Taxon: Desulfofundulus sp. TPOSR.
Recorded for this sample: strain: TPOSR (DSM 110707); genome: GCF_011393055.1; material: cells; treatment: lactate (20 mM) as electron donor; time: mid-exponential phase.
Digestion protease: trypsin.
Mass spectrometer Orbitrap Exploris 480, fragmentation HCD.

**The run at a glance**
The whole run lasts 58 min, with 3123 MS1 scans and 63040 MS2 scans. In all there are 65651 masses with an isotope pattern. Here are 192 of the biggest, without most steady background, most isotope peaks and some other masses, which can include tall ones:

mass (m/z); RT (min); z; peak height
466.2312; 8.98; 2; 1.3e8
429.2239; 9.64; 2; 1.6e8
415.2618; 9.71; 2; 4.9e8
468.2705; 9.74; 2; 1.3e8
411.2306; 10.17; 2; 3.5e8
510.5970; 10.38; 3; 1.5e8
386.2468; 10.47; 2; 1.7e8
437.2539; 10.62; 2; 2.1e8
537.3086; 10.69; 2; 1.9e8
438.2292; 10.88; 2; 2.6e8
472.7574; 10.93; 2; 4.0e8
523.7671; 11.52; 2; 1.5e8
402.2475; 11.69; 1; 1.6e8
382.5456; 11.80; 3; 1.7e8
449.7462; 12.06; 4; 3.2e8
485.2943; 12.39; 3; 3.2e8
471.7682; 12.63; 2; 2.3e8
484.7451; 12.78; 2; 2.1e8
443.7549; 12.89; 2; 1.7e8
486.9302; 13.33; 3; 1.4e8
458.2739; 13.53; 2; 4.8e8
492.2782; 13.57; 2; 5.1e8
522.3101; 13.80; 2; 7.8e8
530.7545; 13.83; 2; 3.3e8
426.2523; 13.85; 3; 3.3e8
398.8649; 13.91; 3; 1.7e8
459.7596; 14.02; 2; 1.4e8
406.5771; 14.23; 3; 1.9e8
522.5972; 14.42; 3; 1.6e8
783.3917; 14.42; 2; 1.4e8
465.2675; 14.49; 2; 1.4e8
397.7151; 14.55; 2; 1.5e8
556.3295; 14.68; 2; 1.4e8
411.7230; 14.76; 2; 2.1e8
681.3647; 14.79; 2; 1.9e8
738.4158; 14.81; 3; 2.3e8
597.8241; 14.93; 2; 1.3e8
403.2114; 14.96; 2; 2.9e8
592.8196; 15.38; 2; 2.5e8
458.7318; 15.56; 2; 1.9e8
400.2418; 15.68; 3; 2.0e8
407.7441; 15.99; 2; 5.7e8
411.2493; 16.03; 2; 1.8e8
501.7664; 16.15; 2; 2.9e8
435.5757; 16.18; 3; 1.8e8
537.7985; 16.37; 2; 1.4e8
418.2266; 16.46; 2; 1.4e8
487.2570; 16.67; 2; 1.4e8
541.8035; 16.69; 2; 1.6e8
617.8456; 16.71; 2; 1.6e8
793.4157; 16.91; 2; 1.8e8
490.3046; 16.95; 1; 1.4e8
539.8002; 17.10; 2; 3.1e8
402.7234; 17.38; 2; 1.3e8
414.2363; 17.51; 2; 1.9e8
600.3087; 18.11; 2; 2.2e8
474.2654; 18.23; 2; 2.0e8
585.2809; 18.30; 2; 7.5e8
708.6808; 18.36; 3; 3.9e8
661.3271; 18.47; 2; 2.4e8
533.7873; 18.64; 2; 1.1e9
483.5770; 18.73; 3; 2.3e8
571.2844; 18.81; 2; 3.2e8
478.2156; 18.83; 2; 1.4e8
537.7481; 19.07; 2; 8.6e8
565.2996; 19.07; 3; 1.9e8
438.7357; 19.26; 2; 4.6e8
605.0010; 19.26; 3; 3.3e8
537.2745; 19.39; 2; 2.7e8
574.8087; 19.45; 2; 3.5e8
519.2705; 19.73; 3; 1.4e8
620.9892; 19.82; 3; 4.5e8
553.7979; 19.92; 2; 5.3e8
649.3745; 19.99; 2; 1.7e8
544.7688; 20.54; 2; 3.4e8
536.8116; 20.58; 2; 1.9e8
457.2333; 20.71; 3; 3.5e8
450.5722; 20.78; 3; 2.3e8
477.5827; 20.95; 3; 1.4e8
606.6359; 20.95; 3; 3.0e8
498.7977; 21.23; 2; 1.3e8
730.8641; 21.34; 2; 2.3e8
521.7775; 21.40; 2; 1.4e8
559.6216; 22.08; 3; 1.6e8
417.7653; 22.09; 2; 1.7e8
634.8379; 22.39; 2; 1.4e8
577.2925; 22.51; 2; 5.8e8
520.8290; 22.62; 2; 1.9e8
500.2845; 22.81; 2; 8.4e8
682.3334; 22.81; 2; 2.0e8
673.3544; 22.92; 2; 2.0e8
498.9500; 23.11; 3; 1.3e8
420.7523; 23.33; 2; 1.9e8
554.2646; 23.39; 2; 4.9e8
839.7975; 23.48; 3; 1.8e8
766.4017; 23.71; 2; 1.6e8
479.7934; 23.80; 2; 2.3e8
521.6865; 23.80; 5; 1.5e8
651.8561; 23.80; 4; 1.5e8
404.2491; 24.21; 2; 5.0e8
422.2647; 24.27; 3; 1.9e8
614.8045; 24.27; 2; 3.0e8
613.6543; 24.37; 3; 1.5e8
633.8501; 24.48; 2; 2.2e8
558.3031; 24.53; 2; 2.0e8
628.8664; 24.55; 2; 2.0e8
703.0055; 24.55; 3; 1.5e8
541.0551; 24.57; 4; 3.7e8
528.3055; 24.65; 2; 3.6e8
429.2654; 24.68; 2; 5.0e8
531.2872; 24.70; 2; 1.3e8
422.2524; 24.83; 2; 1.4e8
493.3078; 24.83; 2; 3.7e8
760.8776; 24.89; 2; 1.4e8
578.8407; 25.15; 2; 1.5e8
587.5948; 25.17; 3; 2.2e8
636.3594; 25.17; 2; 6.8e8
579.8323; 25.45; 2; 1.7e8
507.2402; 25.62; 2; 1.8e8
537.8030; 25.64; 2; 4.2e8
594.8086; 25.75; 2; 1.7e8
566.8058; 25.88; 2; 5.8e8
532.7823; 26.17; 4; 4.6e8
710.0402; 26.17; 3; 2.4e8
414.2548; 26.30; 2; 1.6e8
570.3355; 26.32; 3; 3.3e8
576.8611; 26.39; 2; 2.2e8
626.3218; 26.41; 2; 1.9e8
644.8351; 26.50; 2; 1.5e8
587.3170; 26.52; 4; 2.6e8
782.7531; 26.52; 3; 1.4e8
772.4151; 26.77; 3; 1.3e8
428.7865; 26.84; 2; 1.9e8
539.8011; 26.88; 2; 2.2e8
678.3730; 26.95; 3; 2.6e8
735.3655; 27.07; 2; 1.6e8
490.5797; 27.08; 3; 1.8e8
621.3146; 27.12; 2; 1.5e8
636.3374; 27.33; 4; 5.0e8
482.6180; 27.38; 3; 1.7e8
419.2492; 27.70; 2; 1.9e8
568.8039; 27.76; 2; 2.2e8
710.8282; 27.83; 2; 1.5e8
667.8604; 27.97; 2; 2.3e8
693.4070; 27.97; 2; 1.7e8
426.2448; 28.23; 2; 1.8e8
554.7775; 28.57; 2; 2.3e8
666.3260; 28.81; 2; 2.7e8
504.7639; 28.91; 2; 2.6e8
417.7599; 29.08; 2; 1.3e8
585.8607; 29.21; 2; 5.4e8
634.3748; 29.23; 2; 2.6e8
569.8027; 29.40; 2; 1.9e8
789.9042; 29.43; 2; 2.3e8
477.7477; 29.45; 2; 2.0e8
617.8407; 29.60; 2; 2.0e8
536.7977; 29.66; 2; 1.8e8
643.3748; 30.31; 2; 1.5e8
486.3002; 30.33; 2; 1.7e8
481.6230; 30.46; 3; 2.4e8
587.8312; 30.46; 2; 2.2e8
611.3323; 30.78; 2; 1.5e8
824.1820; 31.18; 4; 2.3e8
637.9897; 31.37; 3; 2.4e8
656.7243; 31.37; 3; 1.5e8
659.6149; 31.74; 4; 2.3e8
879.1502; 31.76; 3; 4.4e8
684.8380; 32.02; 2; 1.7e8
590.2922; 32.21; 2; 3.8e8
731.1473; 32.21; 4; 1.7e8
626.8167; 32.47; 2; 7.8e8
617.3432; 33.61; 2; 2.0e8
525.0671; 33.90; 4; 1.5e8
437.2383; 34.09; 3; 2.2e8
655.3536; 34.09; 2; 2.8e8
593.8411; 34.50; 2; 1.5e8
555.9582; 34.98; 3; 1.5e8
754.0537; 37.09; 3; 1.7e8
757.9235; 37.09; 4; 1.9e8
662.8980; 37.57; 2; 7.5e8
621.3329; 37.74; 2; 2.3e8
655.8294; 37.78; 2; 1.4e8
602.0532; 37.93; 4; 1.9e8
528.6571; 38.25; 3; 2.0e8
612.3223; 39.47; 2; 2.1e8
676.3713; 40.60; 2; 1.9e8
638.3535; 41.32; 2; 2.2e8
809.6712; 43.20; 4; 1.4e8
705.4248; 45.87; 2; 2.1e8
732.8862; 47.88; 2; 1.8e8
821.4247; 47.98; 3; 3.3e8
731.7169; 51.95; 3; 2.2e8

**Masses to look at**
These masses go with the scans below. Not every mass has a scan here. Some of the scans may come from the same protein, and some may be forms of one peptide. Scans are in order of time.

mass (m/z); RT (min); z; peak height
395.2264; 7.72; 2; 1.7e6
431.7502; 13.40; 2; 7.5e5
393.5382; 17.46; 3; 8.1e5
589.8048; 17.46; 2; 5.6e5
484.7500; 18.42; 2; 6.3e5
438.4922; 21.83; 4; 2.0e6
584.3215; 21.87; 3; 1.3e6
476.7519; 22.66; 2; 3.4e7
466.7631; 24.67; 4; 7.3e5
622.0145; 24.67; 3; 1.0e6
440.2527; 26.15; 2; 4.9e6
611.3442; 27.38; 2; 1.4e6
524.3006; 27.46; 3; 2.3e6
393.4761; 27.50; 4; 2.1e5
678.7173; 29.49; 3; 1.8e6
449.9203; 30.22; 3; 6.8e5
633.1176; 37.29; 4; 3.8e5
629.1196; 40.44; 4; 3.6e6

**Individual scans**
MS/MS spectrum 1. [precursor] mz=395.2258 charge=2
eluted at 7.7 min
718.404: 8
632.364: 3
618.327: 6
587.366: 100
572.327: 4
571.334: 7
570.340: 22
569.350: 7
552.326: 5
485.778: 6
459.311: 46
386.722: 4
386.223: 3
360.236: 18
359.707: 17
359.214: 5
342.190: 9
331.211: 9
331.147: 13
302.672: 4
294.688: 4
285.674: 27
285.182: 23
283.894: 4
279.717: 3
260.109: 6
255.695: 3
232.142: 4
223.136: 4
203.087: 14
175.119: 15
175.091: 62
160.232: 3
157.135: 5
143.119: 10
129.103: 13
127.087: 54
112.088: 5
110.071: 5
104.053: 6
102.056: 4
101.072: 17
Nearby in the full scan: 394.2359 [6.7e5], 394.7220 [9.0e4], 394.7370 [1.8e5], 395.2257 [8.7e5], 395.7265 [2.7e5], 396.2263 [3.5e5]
Top hit: AMQVGRK (highly likely)
Protein: D-3-phosphoglycerate dehydrogenase (SAMN02745219_03140, A0A1M6LFM6, Desulfofundulus thermosubterraneus)
What each peak is: 101.072 imm. Q | 104.053 imm. M | 112.088 imm. R-NH3 | 129.103 y1-H2O | 175.091 a2 | 203.087 b2 | 260.109 MQ internal | 285.674 y5-NH3^2 | 331.147 b3 | 359.707 y6^2 | 360.236 y3 | 386.223 prec-H2O^2 | 459.311 y4 | 570.340 y5-NH3 | 587.366 y5 | 718.404 y6

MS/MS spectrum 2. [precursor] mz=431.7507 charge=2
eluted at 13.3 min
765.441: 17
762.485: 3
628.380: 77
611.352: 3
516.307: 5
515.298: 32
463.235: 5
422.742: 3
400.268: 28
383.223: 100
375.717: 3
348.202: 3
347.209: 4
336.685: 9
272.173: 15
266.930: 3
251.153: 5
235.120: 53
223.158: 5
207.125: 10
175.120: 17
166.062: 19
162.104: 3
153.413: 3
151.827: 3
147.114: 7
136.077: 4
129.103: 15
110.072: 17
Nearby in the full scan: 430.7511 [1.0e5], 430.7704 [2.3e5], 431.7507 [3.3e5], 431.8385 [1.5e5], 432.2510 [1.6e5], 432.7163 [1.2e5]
Top hit: PHIDKPR (almost certain)
Protein: D-3-phosphoglycerate dehydrogenase (SAMN02745219_03140, A0A1M6LFM6, Desulfofundulus thermosubterraneus)
What each peak is: 110.072 imm. H | 175.120 y1 | 207.125 a2 | 223.158 HI-CO internal | 235.120 b2 | 251.153 HI internal | 272.173 y2 | 348.202 b3 | 383.223 y6^2 | 400.268 y3 | 422.742 prec-H2O^2 | 463.235 b4 | 515.298 y4 | 611.352 y5-NH3 | 628.380 y5 | 765.441 y6

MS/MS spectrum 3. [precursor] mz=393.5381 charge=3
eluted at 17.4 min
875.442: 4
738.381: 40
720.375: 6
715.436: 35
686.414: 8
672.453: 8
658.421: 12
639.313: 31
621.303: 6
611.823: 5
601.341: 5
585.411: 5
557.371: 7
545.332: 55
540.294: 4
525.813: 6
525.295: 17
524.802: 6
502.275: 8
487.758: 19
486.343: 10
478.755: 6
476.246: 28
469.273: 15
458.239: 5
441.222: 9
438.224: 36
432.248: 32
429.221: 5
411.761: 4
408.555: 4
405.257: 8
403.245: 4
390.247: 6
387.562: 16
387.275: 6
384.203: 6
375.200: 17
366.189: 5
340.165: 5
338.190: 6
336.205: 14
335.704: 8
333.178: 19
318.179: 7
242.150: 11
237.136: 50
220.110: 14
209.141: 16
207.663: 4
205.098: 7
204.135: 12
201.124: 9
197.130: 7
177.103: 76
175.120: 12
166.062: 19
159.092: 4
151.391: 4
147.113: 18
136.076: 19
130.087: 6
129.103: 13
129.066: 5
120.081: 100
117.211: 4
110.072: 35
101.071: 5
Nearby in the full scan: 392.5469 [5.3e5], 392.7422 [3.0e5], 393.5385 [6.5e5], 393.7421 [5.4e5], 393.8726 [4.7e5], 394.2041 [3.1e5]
Top hit: GFVHVYTGNGK (almost certain)
Protein: Cob(I)alamin adenosyltransferase (SAMN02745219_00706, A0A1M6CJS3, Desulfofundulus thermosubterraneus)
What each peak is: 110.072 imm. H | 120.081 imm. F | 129.103 y1-H2O | 130.087 y1-NH3 | 136.076 imm. Y | 147.113 y1 | 177.103 a2 | 204.135 y2 | 205.098 b2 | 209.141 VH-CO internal | 237.136 VH internal | 318.179 y3 | 336.205 VHV internal | 375.200 y4 | 384.203 FVH internal | 429.221 y8-H2O^2 | 438.224 y8^2 | 441.222 b4 | 458.239 y5-H2O | 476.246 y5 | 478.755 y9-H2O^2 | 487.758 y9^2 | 540.294 b5 | 621.303 y6-H2O | 639.313 y6 | 720.375 y7-H2O | 738.381 y7 | 875.442 y8

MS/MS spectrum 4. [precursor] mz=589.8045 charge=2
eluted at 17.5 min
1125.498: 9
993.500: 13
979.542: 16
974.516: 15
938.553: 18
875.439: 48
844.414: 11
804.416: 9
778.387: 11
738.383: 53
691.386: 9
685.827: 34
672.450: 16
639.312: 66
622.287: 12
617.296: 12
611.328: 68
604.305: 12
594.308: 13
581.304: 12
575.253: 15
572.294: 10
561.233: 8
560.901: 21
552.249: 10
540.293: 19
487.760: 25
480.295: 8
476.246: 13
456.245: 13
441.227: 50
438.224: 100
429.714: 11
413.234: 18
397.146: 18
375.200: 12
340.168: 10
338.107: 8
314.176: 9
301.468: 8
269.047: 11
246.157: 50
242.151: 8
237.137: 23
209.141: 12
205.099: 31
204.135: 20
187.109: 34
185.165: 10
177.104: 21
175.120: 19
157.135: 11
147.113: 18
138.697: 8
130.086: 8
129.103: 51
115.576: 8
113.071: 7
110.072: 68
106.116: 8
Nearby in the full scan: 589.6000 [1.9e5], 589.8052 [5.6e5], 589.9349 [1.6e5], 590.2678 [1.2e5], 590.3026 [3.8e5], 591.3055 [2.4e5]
Same neutral mass as scan 3, in a different charge state and at about the same time. Shared peaks include that scan's y2, y4, y5, y6, y7, y8, y8^2 and y9^2.
Top hit: GFVHVYTGNGK (almost certain)
Protein: Cob(I)alamin adenosyltransferase (SAMN02745219_00706, A0A1M6CJS3, Desulfofundulus thermosubterraneus)
What each peak is: 110.072 imm. H | 129.103 y1-H2O | 130.086 y1-NH3 | 147.113 y1 | 177.104 a2 | 187.109 y2-NH3 | 204.135 y2 | 205.099 b2 | 209.141 VH-CO internal | 237.137 VH internal | 375.200 y4 | 413.234 a4 | 429.714 y8-NH3^2 | 438.224 y8^2 | 441.227 b4 | 476.246 y5 | 487.760 y9^2 | 540.293 b5 | 622.287 y6-NH3 | 639.312 y6 | 738.383 y7 | 804.416 b7 | 875.439 y8 | 974.516 y9

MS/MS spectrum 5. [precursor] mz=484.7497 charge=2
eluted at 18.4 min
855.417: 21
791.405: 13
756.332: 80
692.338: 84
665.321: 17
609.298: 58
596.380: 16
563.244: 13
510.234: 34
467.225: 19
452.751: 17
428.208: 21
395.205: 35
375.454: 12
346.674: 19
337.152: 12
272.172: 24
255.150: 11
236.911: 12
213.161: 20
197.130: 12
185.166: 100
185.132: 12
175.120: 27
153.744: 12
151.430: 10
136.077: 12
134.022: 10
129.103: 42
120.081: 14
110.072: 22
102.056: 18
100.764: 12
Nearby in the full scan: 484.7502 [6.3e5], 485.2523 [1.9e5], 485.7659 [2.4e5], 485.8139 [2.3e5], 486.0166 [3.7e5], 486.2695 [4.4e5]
Top hit: IVM(+15.99)VDGYR (almost certain)
Protein: D-3-phosphoglycerate dehydrogenase (SAMN02745219_03140, A0A1M6LFM6, Desulfofundulus thermosubterraneus)
What each peak is: 136.077 imm. Y | 175.120 y1 | 185.166 a2 | 213.161 b2 | 395.205 y3 | 428.208 y7^2 | 452.751 prec-CH4SO^2 | 510.234 y4 | 609.298 y5 | 692.338 y6-CH4SO | 756.332 y6 | 791.405 y7-CH4SO | 855.417 y7

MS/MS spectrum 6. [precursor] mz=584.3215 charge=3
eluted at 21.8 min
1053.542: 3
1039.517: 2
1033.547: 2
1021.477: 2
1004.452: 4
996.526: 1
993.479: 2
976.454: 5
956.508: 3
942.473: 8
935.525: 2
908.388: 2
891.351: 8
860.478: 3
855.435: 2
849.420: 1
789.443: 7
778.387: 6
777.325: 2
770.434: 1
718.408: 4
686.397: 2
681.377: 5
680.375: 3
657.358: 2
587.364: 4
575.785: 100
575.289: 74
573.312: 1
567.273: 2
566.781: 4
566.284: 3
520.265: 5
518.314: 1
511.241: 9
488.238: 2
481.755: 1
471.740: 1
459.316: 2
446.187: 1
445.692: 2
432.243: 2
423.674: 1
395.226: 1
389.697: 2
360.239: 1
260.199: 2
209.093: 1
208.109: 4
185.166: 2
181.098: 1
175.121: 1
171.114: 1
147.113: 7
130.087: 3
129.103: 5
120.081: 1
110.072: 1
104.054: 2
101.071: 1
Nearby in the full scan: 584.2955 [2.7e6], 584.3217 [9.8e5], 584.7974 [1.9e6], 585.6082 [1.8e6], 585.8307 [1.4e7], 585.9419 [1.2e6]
Against scan 1, the neutral mass is about 961.51 Da heavier. Recurring here: that scan's y3, y5 and y6.
Top hit: IGEHNINIAAMQVGRK (highly likely)
Protein: D-3-phosphoglycerate dehydrogenase (SAMN02745219_03140, A0A1M6LFM6, Desulfofundulus thermosubterraneus)
What each peak is: 101.071 imm. Q | 104.054 imm. M | 110.072 imm. H | 129.103 y1-H2O | 130.087 y1-NH3 | 147.113 y1 | 171.114 b2 | 360.239 y3 | 389.697 b7^2 | 395.226 y7^2 | 481.755 b9^2 | 587.364 y5 | 718.408 y6 | 778.387 b7 | 789.443 y7 | 860.478 y8 | 1033.547 b10

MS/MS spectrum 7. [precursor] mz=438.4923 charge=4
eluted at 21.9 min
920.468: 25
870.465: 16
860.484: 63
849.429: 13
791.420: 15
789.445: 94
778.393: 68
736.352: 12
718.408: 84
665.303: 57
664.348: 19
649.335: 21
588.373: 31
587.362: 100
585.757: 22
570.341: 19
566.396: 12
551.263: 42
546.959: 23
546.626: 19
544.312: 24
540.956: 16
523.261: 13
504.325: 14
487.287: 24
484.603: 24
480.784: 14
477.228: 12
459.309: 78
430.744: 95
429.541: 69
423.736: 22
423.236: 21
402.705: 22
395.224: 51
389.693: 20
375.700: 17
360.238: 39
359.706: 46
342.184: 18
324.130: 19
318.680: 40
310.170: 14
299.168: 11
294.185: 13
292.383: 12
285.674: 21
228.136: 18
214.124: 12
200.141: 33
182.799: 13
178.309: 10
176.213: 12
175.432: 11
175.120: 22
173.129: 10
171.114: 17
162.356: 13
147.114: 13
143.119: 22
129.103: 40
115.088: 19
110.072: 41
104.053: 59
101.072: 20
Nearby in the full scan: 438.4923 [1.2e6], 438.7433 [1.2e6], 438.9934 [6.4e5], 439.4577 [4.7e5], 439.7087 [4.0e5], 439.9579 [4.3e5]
Same neutral mass as scan 6, in a different charge state and at about the same time. Shared peaks include scan 6's b7^2, y1, y3, y5, y6, y7, y7^2 and y8.
Top hit: IGEHNINIAAMQVGRK (almost certain)
Protein: D-3-phosphoglycerate dehydrogenase (SAMN02745219_03140, A0A1M6LFM6, Desulfofundulus thermosubterraneus)
What each peak is: 101.072 imm. Q | 104.053 imm. M | 110.072 imm. H | 129.103 y1-H2O | 143.119 a2 | 147.114 y1 | 171.114 b2 | 200.141 NI-CO internal | 228.136 NI internal | 285.674 y5-NH3^2 | 294.185 y5^2 | 324.130 GEH internal | 359.706 y6^2 | 360.238 y3 | 389.693 b7^2 | 395.224 y7^2 | 430.744 y8^2 | 459.309 y4 | 484.603 y13^3 | 487.287 y9^2 | 523.261 a5 | 544.312 y10^2 | 546.626 y15^3 | 546.959 y15^3 isotope | 551.263 b5 | 570.341 y5-NH3 | 587.362 y5 | 664.348 b6 | 718.408 y6 | 778.393 b7 | 789.445 y7 | 860.484 y8

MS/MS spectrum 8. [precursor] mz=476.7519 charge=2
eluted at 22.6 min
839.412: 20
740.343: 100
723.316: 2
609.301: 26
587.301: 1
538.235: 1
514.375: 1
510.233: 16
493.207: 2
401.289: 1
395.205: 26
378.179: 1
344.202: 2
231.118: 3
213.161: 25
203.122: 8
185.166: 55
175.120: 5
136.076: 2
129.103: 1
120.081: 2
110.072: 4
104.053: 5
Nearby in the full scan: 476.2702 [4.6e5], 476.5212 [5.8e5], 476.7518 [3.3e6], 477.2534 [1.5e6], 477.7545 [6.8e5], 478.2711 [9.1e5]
Against scan 5, this peptide measures about 16.00 Da lighter. Shared peaks include that scan's b2, y1, y3, y4 and y5. Moved by the same mass: that scan's y6 to 740.343, y7 to 839.412.
Top hit: IVMVDGYR (almost certain)
Protein: D-3-phosphoglycerate dehydrogenase (SAMN02745219_03140, A0A1M6LFM6, Desulfofundulus thermosubterraneus)
What each peak is: 104.053 imm. M | 136.076 imm. Y | 175.120 y1 | 185.166 a2 | 203.122 VM-CO internal | 213.161 b2 | 231.118 VM internal | 344.202 b3 | 378.179 y3-NH3 | 395.205 y3 | 493.207 y4-NH3 | 510.233 y4 | 609.301 y5 | 723.316 y6-NH3 | 740.343 y6 | 839.412 y7

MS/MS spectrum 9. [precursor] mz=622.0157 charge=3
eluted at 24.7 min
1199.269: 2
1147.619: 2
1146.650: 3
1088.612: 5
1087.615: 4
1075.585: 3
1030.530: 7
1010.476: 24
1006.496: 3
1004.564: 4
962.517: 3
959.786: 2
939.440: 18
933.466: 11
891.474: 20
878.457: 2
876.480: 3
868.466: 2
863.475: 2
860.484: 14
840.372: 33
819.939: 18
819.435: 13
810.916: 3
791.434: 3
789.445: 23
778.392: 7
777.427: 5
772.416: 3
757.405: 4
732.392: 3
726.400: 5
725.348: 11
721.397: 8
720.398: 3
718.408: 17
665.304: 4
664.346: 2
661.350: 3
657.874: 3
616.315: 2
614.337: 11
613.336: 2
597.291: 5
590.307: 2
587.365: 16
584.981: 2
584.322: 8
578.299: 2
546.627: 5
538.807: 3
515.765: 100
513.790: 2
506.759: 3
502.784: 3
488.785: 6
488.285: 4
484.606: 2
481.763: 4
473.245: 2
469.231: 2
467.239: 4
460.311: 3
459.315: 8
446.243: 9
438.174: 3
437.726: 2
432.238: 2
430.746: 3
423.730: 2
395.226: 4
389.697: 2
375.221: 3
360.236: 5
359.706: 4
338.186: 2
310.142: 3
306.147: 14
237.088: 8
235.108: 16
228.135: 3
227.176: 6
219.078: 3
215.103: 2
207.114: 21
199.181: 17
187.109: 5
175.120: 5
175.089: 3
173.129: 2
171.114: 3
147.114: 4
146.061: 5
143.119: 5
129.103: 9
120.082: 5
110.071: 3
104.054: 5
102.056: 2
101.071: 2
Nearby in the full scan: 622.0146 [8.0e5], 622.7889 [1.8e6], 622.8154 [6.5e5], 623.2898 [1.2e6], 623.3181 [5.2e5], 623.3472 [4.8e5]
Against scan 6, the neutral mass is about 113.08 Da heavier. Recurring here: scan 6's y1, y3, y5, y6, y7, y7^2 and y8. Moved by the same mass, divided by the ion's charge: scan 6's b7 to 891.474 (b8 here), b7^2 to 446.243 (b8^2 here), b10 to 1146.650 (b11 here).
Top hit: LIGEHNINIAAMQVGRK (almost certain)
Protein: D-3-phosphoglycerate dehydrogenase (SAMN02745219_03140, A0A1M6LFM6, Desulfofundulus thermosubterraneus)
What each peak is: 101.071 imm. Q | 102.056 imm. E | 104.054 imm. M | 110.071 imm. H | 129.103 y1-H2O | 147.114 y1 | 199.181 a2 | 227.176 b2 | 359.706 y6^2 | 360.236 y3 | 395.226 y7^2 | 430.746 y8^2 | 437.726 b8-NH3^2 | 438.174 GEHN internal | 446.243 b8^2 | 459.315 y4 | 502.784 b9^2 | 546.627 y15^3 | 584.322 y16^3 | 587.365 y5 | 657.874 y12^2 | 664.346 b6 | 718.408 y6 | 726.400 y13^2 | 772.416 y7-NH3 | 777.427 b7 | 789.445 y7 | 810.916 y15-NH3^2 | 819.435 y15^2 | 819.939 y15^2 isotope | 860.484 y8 | 863.475 a8 | 891.474 b8 | 1004.564 b9 | 1075.585 b10 | 1087.615 y10 | 1088.612 y10 isotope | 1146.650 b11

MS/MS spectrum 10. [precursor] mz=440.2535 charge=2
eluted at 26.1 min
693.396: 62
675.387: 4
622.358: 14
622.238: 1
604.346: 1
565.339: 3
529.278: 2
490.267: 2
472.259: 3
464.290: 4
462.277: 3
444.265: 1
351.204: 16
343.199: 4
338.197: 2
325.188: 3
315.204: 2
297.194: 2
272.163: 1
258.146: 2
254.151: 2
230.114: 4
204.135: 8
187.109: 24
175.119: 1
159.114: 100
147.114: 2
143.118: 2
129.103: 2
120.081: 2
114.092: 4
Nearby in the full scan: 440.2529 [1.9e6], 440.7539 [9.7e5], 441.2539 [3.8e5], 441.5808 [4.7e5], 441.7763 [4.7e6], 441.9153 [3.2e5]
Top hit: SVAGTLFGK (almost certain)
Protein: D-3-phosphoglycerate dehydrogenase (SAMN02745219_03140, A0A1M6LFM6, Desulfofundulus thermosubterraneus)
What each peak is: 120.081 imm. F | 129.103 y1-H2O | 147.114 y1 | 159.114 a2 | 187.109 b2 | 204.135 y2 | 230.114 AGT internal | 254.151 GTL-H2O internal | 258.146 b3 | 272.163 GTL internal | 338.197 y7-H2O^2 | 343.199 AGTL internal | 351.204 y3 | 464.290 y4 | 565.339 y5 | 604.346 y6-H2O | 622.358 y6 | 675.387 y7-H2O | 693.396 y7

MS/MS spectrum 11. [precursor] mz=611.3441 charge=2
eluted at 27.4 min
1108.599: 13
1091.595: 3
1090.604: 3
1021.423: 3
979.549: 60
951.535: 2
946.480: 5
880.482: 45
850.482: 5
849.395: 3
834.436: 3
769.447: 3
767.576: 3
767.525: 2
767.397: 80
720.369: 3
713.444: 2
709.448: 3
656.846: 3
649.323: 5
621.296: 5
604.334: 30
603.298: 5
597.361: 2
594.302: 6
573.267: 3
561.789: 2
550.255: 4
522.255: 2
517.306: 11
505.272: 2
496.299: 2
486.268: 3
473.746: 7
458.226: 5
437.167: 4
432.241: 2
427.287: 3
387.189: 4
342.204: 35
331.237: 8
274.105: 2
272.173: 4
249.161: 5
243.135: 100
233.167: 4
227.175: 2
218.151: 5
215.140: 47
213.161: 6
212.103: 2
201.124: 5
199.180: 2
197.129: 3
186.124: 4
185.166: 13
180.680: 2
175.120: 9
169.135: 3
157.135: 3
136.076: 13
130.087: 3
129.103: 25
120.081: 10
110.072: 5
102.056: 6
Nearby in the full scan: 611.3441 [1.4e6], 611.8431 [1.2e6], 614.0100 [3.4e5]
Top hit: IEVIYSGELAK (almost certain)
Protein: D-3-phosphoglycerate dehydrogenase (SAMN02745219_03140, A0A1M6LFM6, Desulfofundulus thermosubterraneus)
What each peak is: 102.056 imm. E | 129.103 y1-H2O | 130.087 y1-NH3 | 136.076 imm. Y | 185.166 VI-CO internal | 201.124 y2-NH3 | 213.161 VI internal | 215.140 a2 | 218.151 y2 | 243.135 b2 | 274.105 SGE internal | 331.237 y3 | 342.204 b3 | 387.189 SGEL internal | 437.167 YSGE internal | 505.272 EVIY internal | 604.334 y6 | 767.397 y7 | 880.482 y8 | 979.549 y9 | 1108.599 y10

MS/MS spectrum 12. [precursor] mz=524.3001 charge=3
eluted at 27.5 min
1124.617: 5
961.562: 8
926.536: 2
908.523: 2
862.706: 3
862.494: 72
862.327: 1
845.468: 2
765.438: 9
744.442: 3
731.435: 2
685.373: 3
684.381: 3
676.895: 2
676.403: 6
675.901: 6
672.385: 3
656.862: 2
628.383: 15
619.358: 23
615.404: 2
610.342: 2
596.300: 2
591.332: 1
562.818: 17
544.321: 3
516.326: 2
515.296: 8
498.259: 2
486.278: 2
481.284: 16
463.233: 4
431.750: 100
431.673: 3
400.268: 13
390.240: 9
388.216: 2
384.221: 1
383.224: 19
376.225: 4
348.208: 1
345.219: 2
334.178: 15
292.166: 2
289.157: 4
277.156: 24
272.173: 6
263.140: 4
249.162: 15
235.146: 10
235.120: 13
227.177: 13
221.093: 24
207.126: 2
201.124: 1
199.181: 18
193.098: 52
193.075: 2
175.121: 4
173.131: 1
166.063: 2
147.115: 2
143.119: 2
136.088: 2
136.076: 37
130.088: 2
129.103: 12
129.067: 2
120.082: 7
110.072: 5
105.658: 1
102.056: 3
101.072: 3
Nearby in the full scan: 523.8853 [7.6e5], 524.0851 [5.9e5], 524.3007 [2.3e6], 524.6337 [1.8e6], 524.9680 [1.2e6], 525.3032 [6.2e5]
Relative to scan 2, this peptide measures about 708.39 Da heavier. Recurring here: scan 2's y1, y2, y3, y4, y5, y6 and y6^2.
Top hit: GYILYVPHIDKPR (almost certain)
Protein: D-3-phosphoglycerate dehydrogenase (SAMN02745219_03140, A0A1M6LFM6, Desulfofundulus thermosubterraneus)
What each peak is: 110.072 imm. H | 136.076 imm. Y | 175.121 y1 | 193.098 a2 | 199.181 IL-CO internal | 207.126 PH-CO internal | 221.093 b2 | 227.177 IL internal | 235.120 PH internal | 235.146 YV-CO internal | 249.162 YI-CO internal | 263.140 YV internal | 272.173 y2 | 277.156 YI internal | 334.178 b3 | 376.225 LYV internal | 383.224 y6^2 | 390.240 YIL internal | 400.268 y3 | 431.750 y7^2 | 463.233 PHID internal | 481.284 y8^2 | 515.296 y4 | 562.818 y9^2 | 591.332 PHIDK internal | 619.358 y10^2 | 628.383 y5 | 675.901 y11^2 | 676.403 y11^2 isotope | 765.438 y6 | 845.468 y7-NH3 | 862.494 y7 | 961.562 y8 | 1124.617 y9

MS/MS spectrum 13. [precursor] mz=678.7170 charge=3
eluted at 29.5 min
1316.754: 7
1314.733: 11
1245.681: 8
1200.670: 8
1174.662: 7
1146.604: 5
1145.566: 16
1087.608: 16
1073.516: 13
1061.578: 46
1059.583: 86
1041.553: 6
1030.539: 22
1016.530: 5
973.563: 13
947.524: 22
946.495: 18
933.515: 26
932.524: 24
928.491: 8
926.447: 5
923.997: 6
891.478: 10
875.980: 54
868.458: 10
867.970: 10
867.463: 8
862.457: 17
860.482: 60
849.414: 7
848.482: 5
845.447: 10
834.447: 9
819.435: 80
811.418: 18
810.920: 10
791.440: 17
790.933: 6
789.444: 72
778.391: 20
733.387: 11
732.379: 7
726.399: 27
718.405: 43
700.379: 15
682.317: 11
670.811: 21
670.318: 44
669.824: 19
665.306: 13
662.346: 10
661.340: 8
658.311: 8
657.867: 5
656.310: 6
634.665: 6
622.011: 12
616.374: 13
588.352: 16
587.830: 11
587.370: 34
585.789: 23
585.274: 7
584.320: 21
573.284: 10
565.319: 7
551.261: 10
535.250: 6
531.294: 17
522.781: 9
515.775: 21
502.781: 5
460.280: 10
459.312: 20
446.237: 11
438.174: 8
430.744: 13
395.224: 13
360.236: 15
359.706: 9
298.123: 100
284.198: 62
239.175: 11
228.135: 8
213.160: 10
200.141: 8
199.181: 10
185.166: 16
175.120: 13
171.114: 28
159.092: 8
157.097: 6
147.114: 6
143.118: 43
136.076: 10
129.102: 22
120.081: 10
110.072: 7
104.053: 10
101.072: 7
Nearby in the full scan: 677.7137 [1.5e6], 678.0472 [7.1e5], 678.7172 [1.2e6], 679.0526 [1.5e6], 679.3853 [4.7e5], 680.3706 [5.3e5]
Compared with scan 9, the neutral mass is about 170.10 Da heavier. The peaks in common include scan 9's y7^2, y8, y8^2, y10, y12^2, y13^2, y15^2 and y16^3. Moved by the same mass, divided by the ion's charge: that scan's b6 to 834.447 (b8 here), b7 to 947.524 (b9 here), b8 to 1061.578 (b10 here), b8^2 to 531.294 (b10^2 here), b9 to 1174.662 (b11 here).
Top hit: GLLIGEHNINIAAMQVGRK (almost certain)
Protein: D-3-phosphoglycerate dehydrogenase (SAMN02745219_03140, A0A1M6LFM6, Desulfofundulus thermosubterraneus)
What each peak is: 101.072 imm. Q | 104.053 imm. M | 110.072 imm. H | 129.102 y1-H2O | 143.118 a2 | 147.114 y1 | 157.097 VG internal | 171.114 b2 | 200.141 NI-CO internal | 228.135 NI internal | 284.198 b3 | 359.706 y6^2 | 360.236 y3 | 395.224 y7^2 | 430.744 y8^2 | 438.174 GEHN internal | 459.312 y4 | 522.781 b10-NH3^2 | 531.294 b10^2 | 584.320 y16^3 | 587.370 y5 | 587.830 b11^2 | 622.011 y17^3 | 657.867 y12^2 | 718.405 y6 | 726.399 y13^2 | 789.444 y7 | 790.933 y14^2 | 810.920 y15-NH3^2 | 811.418 y15-NH3^2 isotope | 819.435 y15^2 | 834.447 b8 | 860.482 y8 | 867.463 y16-NH3^2 | 867.970 y16-NH3^2 isotope | 875.980 y16^2 | 923.997 y17-NH3^2 | 932.524 y17^2 | 947.524 b9 | 973.563 y9 | 1061.578 b10 | 1087.608 y10 | 1174.662 b11 | 1314.733 y12 | 1316.754 b13

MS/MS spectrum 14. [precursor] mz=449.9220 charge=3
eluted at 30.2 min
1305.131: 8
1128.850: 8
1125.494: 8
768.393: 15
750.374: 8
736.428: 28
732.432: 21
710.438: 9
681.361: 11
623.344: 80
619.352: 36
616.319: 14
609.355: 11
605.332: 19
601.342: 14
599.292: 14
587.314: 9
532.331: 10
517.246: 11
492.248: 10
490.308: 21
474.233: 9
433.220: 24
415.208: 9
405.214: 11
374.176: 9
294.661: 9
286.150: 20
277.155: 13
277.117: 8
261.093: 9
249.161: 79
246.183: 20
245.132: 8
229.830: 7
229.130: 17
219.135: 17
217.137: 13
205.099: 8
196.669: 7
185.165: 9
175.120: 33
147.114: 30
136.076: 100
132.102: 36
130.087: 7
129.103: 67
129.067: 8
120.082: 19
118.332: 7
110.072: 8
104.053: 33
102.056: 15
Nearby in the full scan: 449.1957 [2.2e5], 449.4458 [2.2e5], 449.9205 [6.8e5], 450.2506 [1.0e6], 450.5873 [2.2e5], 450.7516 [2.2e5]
Top hit: not identified

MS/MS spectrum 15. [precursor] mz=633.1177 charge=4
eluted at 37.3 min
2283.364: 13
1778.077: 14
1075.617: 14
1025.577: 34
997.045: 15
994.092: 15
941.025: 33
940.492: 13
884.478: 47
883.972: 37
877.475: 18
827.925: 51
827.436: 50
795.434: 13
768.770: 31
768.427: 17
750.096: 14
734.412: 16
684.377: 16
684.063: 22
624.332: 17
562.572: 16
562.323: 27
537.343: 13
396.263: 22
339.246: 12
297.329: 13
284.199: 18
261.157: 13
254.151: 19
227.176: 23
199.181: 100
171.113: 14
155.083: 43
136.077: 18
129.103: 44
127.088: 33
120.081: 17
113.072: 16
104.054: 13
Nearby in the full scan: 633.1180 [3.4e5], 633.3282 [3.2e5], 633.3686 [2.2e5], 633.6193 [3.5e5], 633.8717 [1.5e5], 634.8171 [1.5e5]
Top hit: IIGPVGLLIGEHNINIAAM(+15.99)QVGRK (highly likely)
Protein: D-3-phosphoglycerate dehydrogenase (SAMN02745219_03140, A0A1M6LFM6, Desulfofundulus thermosubterraneus)
What each peak is: 104.054 imm. M | 129.103 y1-H2O | 199.181 a2 | 227.176 b2 | 254.151 GPV internal | 284.199 b3 | 537.343 b6 | 562.323 y21^4 | 562.572 y21^4 isotope | 684.063 y19^3 | 734.412 y6 | 768.427 y22^3 | 795.434 y15-CH4SO^2 | 827.436 y15^2 | 883.972 y16^2 | 884.478 y16^2 isotope | 997.045 y18^2 | 1025.577 y19^2 | 1778.077 b18-H2O

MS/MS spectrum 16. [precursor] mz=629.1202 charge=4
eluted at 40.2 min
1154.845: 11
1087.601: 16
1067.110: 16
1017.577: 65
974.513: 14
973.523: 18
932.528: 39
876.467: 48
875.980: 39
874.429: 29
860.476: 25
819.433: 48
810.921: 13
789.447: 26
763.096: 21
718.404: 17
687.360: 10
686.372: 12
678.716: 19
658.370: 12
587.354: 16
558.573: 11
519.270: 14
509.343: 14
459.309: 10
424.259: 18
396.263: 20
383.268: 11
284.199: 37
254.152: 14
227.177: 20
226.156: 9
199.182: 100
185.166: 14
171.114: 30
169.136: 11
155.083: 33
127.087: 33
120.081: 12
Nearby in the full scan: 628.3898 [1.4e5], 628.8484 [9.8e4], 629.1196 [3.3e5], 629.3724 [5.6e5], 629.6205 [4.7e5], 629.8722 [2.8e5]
Against scan 15, the neutral mass is about 15.99 Da lighter. Shared peaks include scan 15's b2 and b3. Moved by the same mass, divided by the ion's charge: that scan's y15^2 to 819.433, y16^2 to 875.980, y19^2 to 1017.577, y22^3 to 763.096.
Top hit: IIGPVGLLIGEHNINIAAMQVGRK (almost certain)
Protein: D-3-phosphoglycerate dehydrogenase (SAMN02745219_03140, A0A1M6LFM6, Desulfofundulus thermosubterraneus)
What each peak is: 127.087 GP-CO internal | 155.083 GP internal | 171.114 IG internal | 199.182 a2 | 227.177 b2 | 254.152 GPV internal | 284.199 b3 | 383.268 VGLL internal | 459.309 y4 | 587.354 y5 | 678.716 y19^3 | 718.404 y6 | 763.096 y22^3 | 789.447 y7 | 810.921 y15-NH3^2 | 819.433 y15^2 | 860.476 y8 | 875.980 y16^2 | 932.528 y17^2 | 1017.577 y19^2 | 1067.110 y20^2 | 1087.601 y10

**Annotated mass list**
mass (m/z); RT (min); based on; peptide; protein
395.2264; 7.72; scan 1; AMQVGRK; D-3-phosphoglycerate dehydrogenase (A0A1M6LFM6)
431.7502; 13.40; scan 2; PHIDKPR; D-3-phosphoglycerate dehydrogenase (A0A1M6LFM6)
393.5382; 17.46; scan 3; GFVHVYTGNGK; Cob(I)alamin adenosyltransferase (A0A1M6CJS3)
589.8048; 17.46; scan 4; GFVHVYTGNGK; Cob(I)alamin adenosyltransferase (A0A1M6CJS3)
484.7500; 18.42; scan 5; IVM(+15.99)VDGYR; D-3-phosphoglycerate dehydrogenase (A0A1M6LFM6)
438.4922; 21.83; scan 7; IGEHNINIAAMQVGRK; D-3-phosphoglycerate dehydrogenase (A0A1M6LFM6)
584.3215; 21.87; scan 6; IGEHNINIAAMQVGRK; D-3-phosphoglycerate dehydrogenase (A0A1M6LFM6)
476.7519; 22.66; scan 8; IVMVDGYR; D-3-phosphoglycerate dehydrogenase (A0A1M6LFM6)
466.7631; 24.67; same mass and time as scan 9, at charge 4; LIGEHNINIAAMQVGRK; D-3-phosphoglycerate dehydrogenase (A0A1M6LFM6)
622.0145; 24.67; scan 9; LIGEHNINIAAMQVGRK; D-3-phosphoglycerate dehydrogenase (A0A1M6LFM6)
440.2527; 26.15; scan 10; SVAGTLFGK; D-3-phosphoglycerate dehydrogenase (A0A1M6LFM6)
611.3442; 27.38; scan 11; IEVIYSGELAK; D-3-phosphoglycerate dehydrogenase (A0A1M6LFM6)
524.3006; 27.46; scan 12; GYILYVPHIDKPR; D-3-phosphoglycerate dehydrogenase (A0A1M6LFM6)
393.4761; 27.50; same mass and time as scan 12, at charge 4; GYILYVPHIDKPR; D-3-phosphoglycerate dehydrogenase (A0A1M6LFM6)
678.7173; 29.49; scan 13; GLLIGEHNINIAAMQVGRK; D-3-phosphoglycerate dehydrogenase (A0A1M6LFM6)
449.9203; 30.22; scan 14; unknown; -
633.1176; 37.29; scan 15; IIGPVGLLIGEHNINIAAM(+15.99)QVGRK; D-3-phosphoglycerate dehydrogenase (A0A1M6LFM6)
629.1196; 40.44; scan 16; IIGPVGLLIGEHNINIAAMQVGRK; D-3-phosphoglycerate dehydrogenase (A0A1M6LFM6)

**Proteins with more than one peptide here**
- Scans 1, 2, 5, 6, 7, 8, 9, 10, 11, 12, 13, 15 and 16: 10 peptides of D-3-phosphoglycerate dehydrogenase (SAMN02745219_03140, A0A1M6LFM6, Desulfofundulus thermosubterraneus). These scans cover residues 350-360, 426-434, 439-446 and 453-489 of its 527 residues.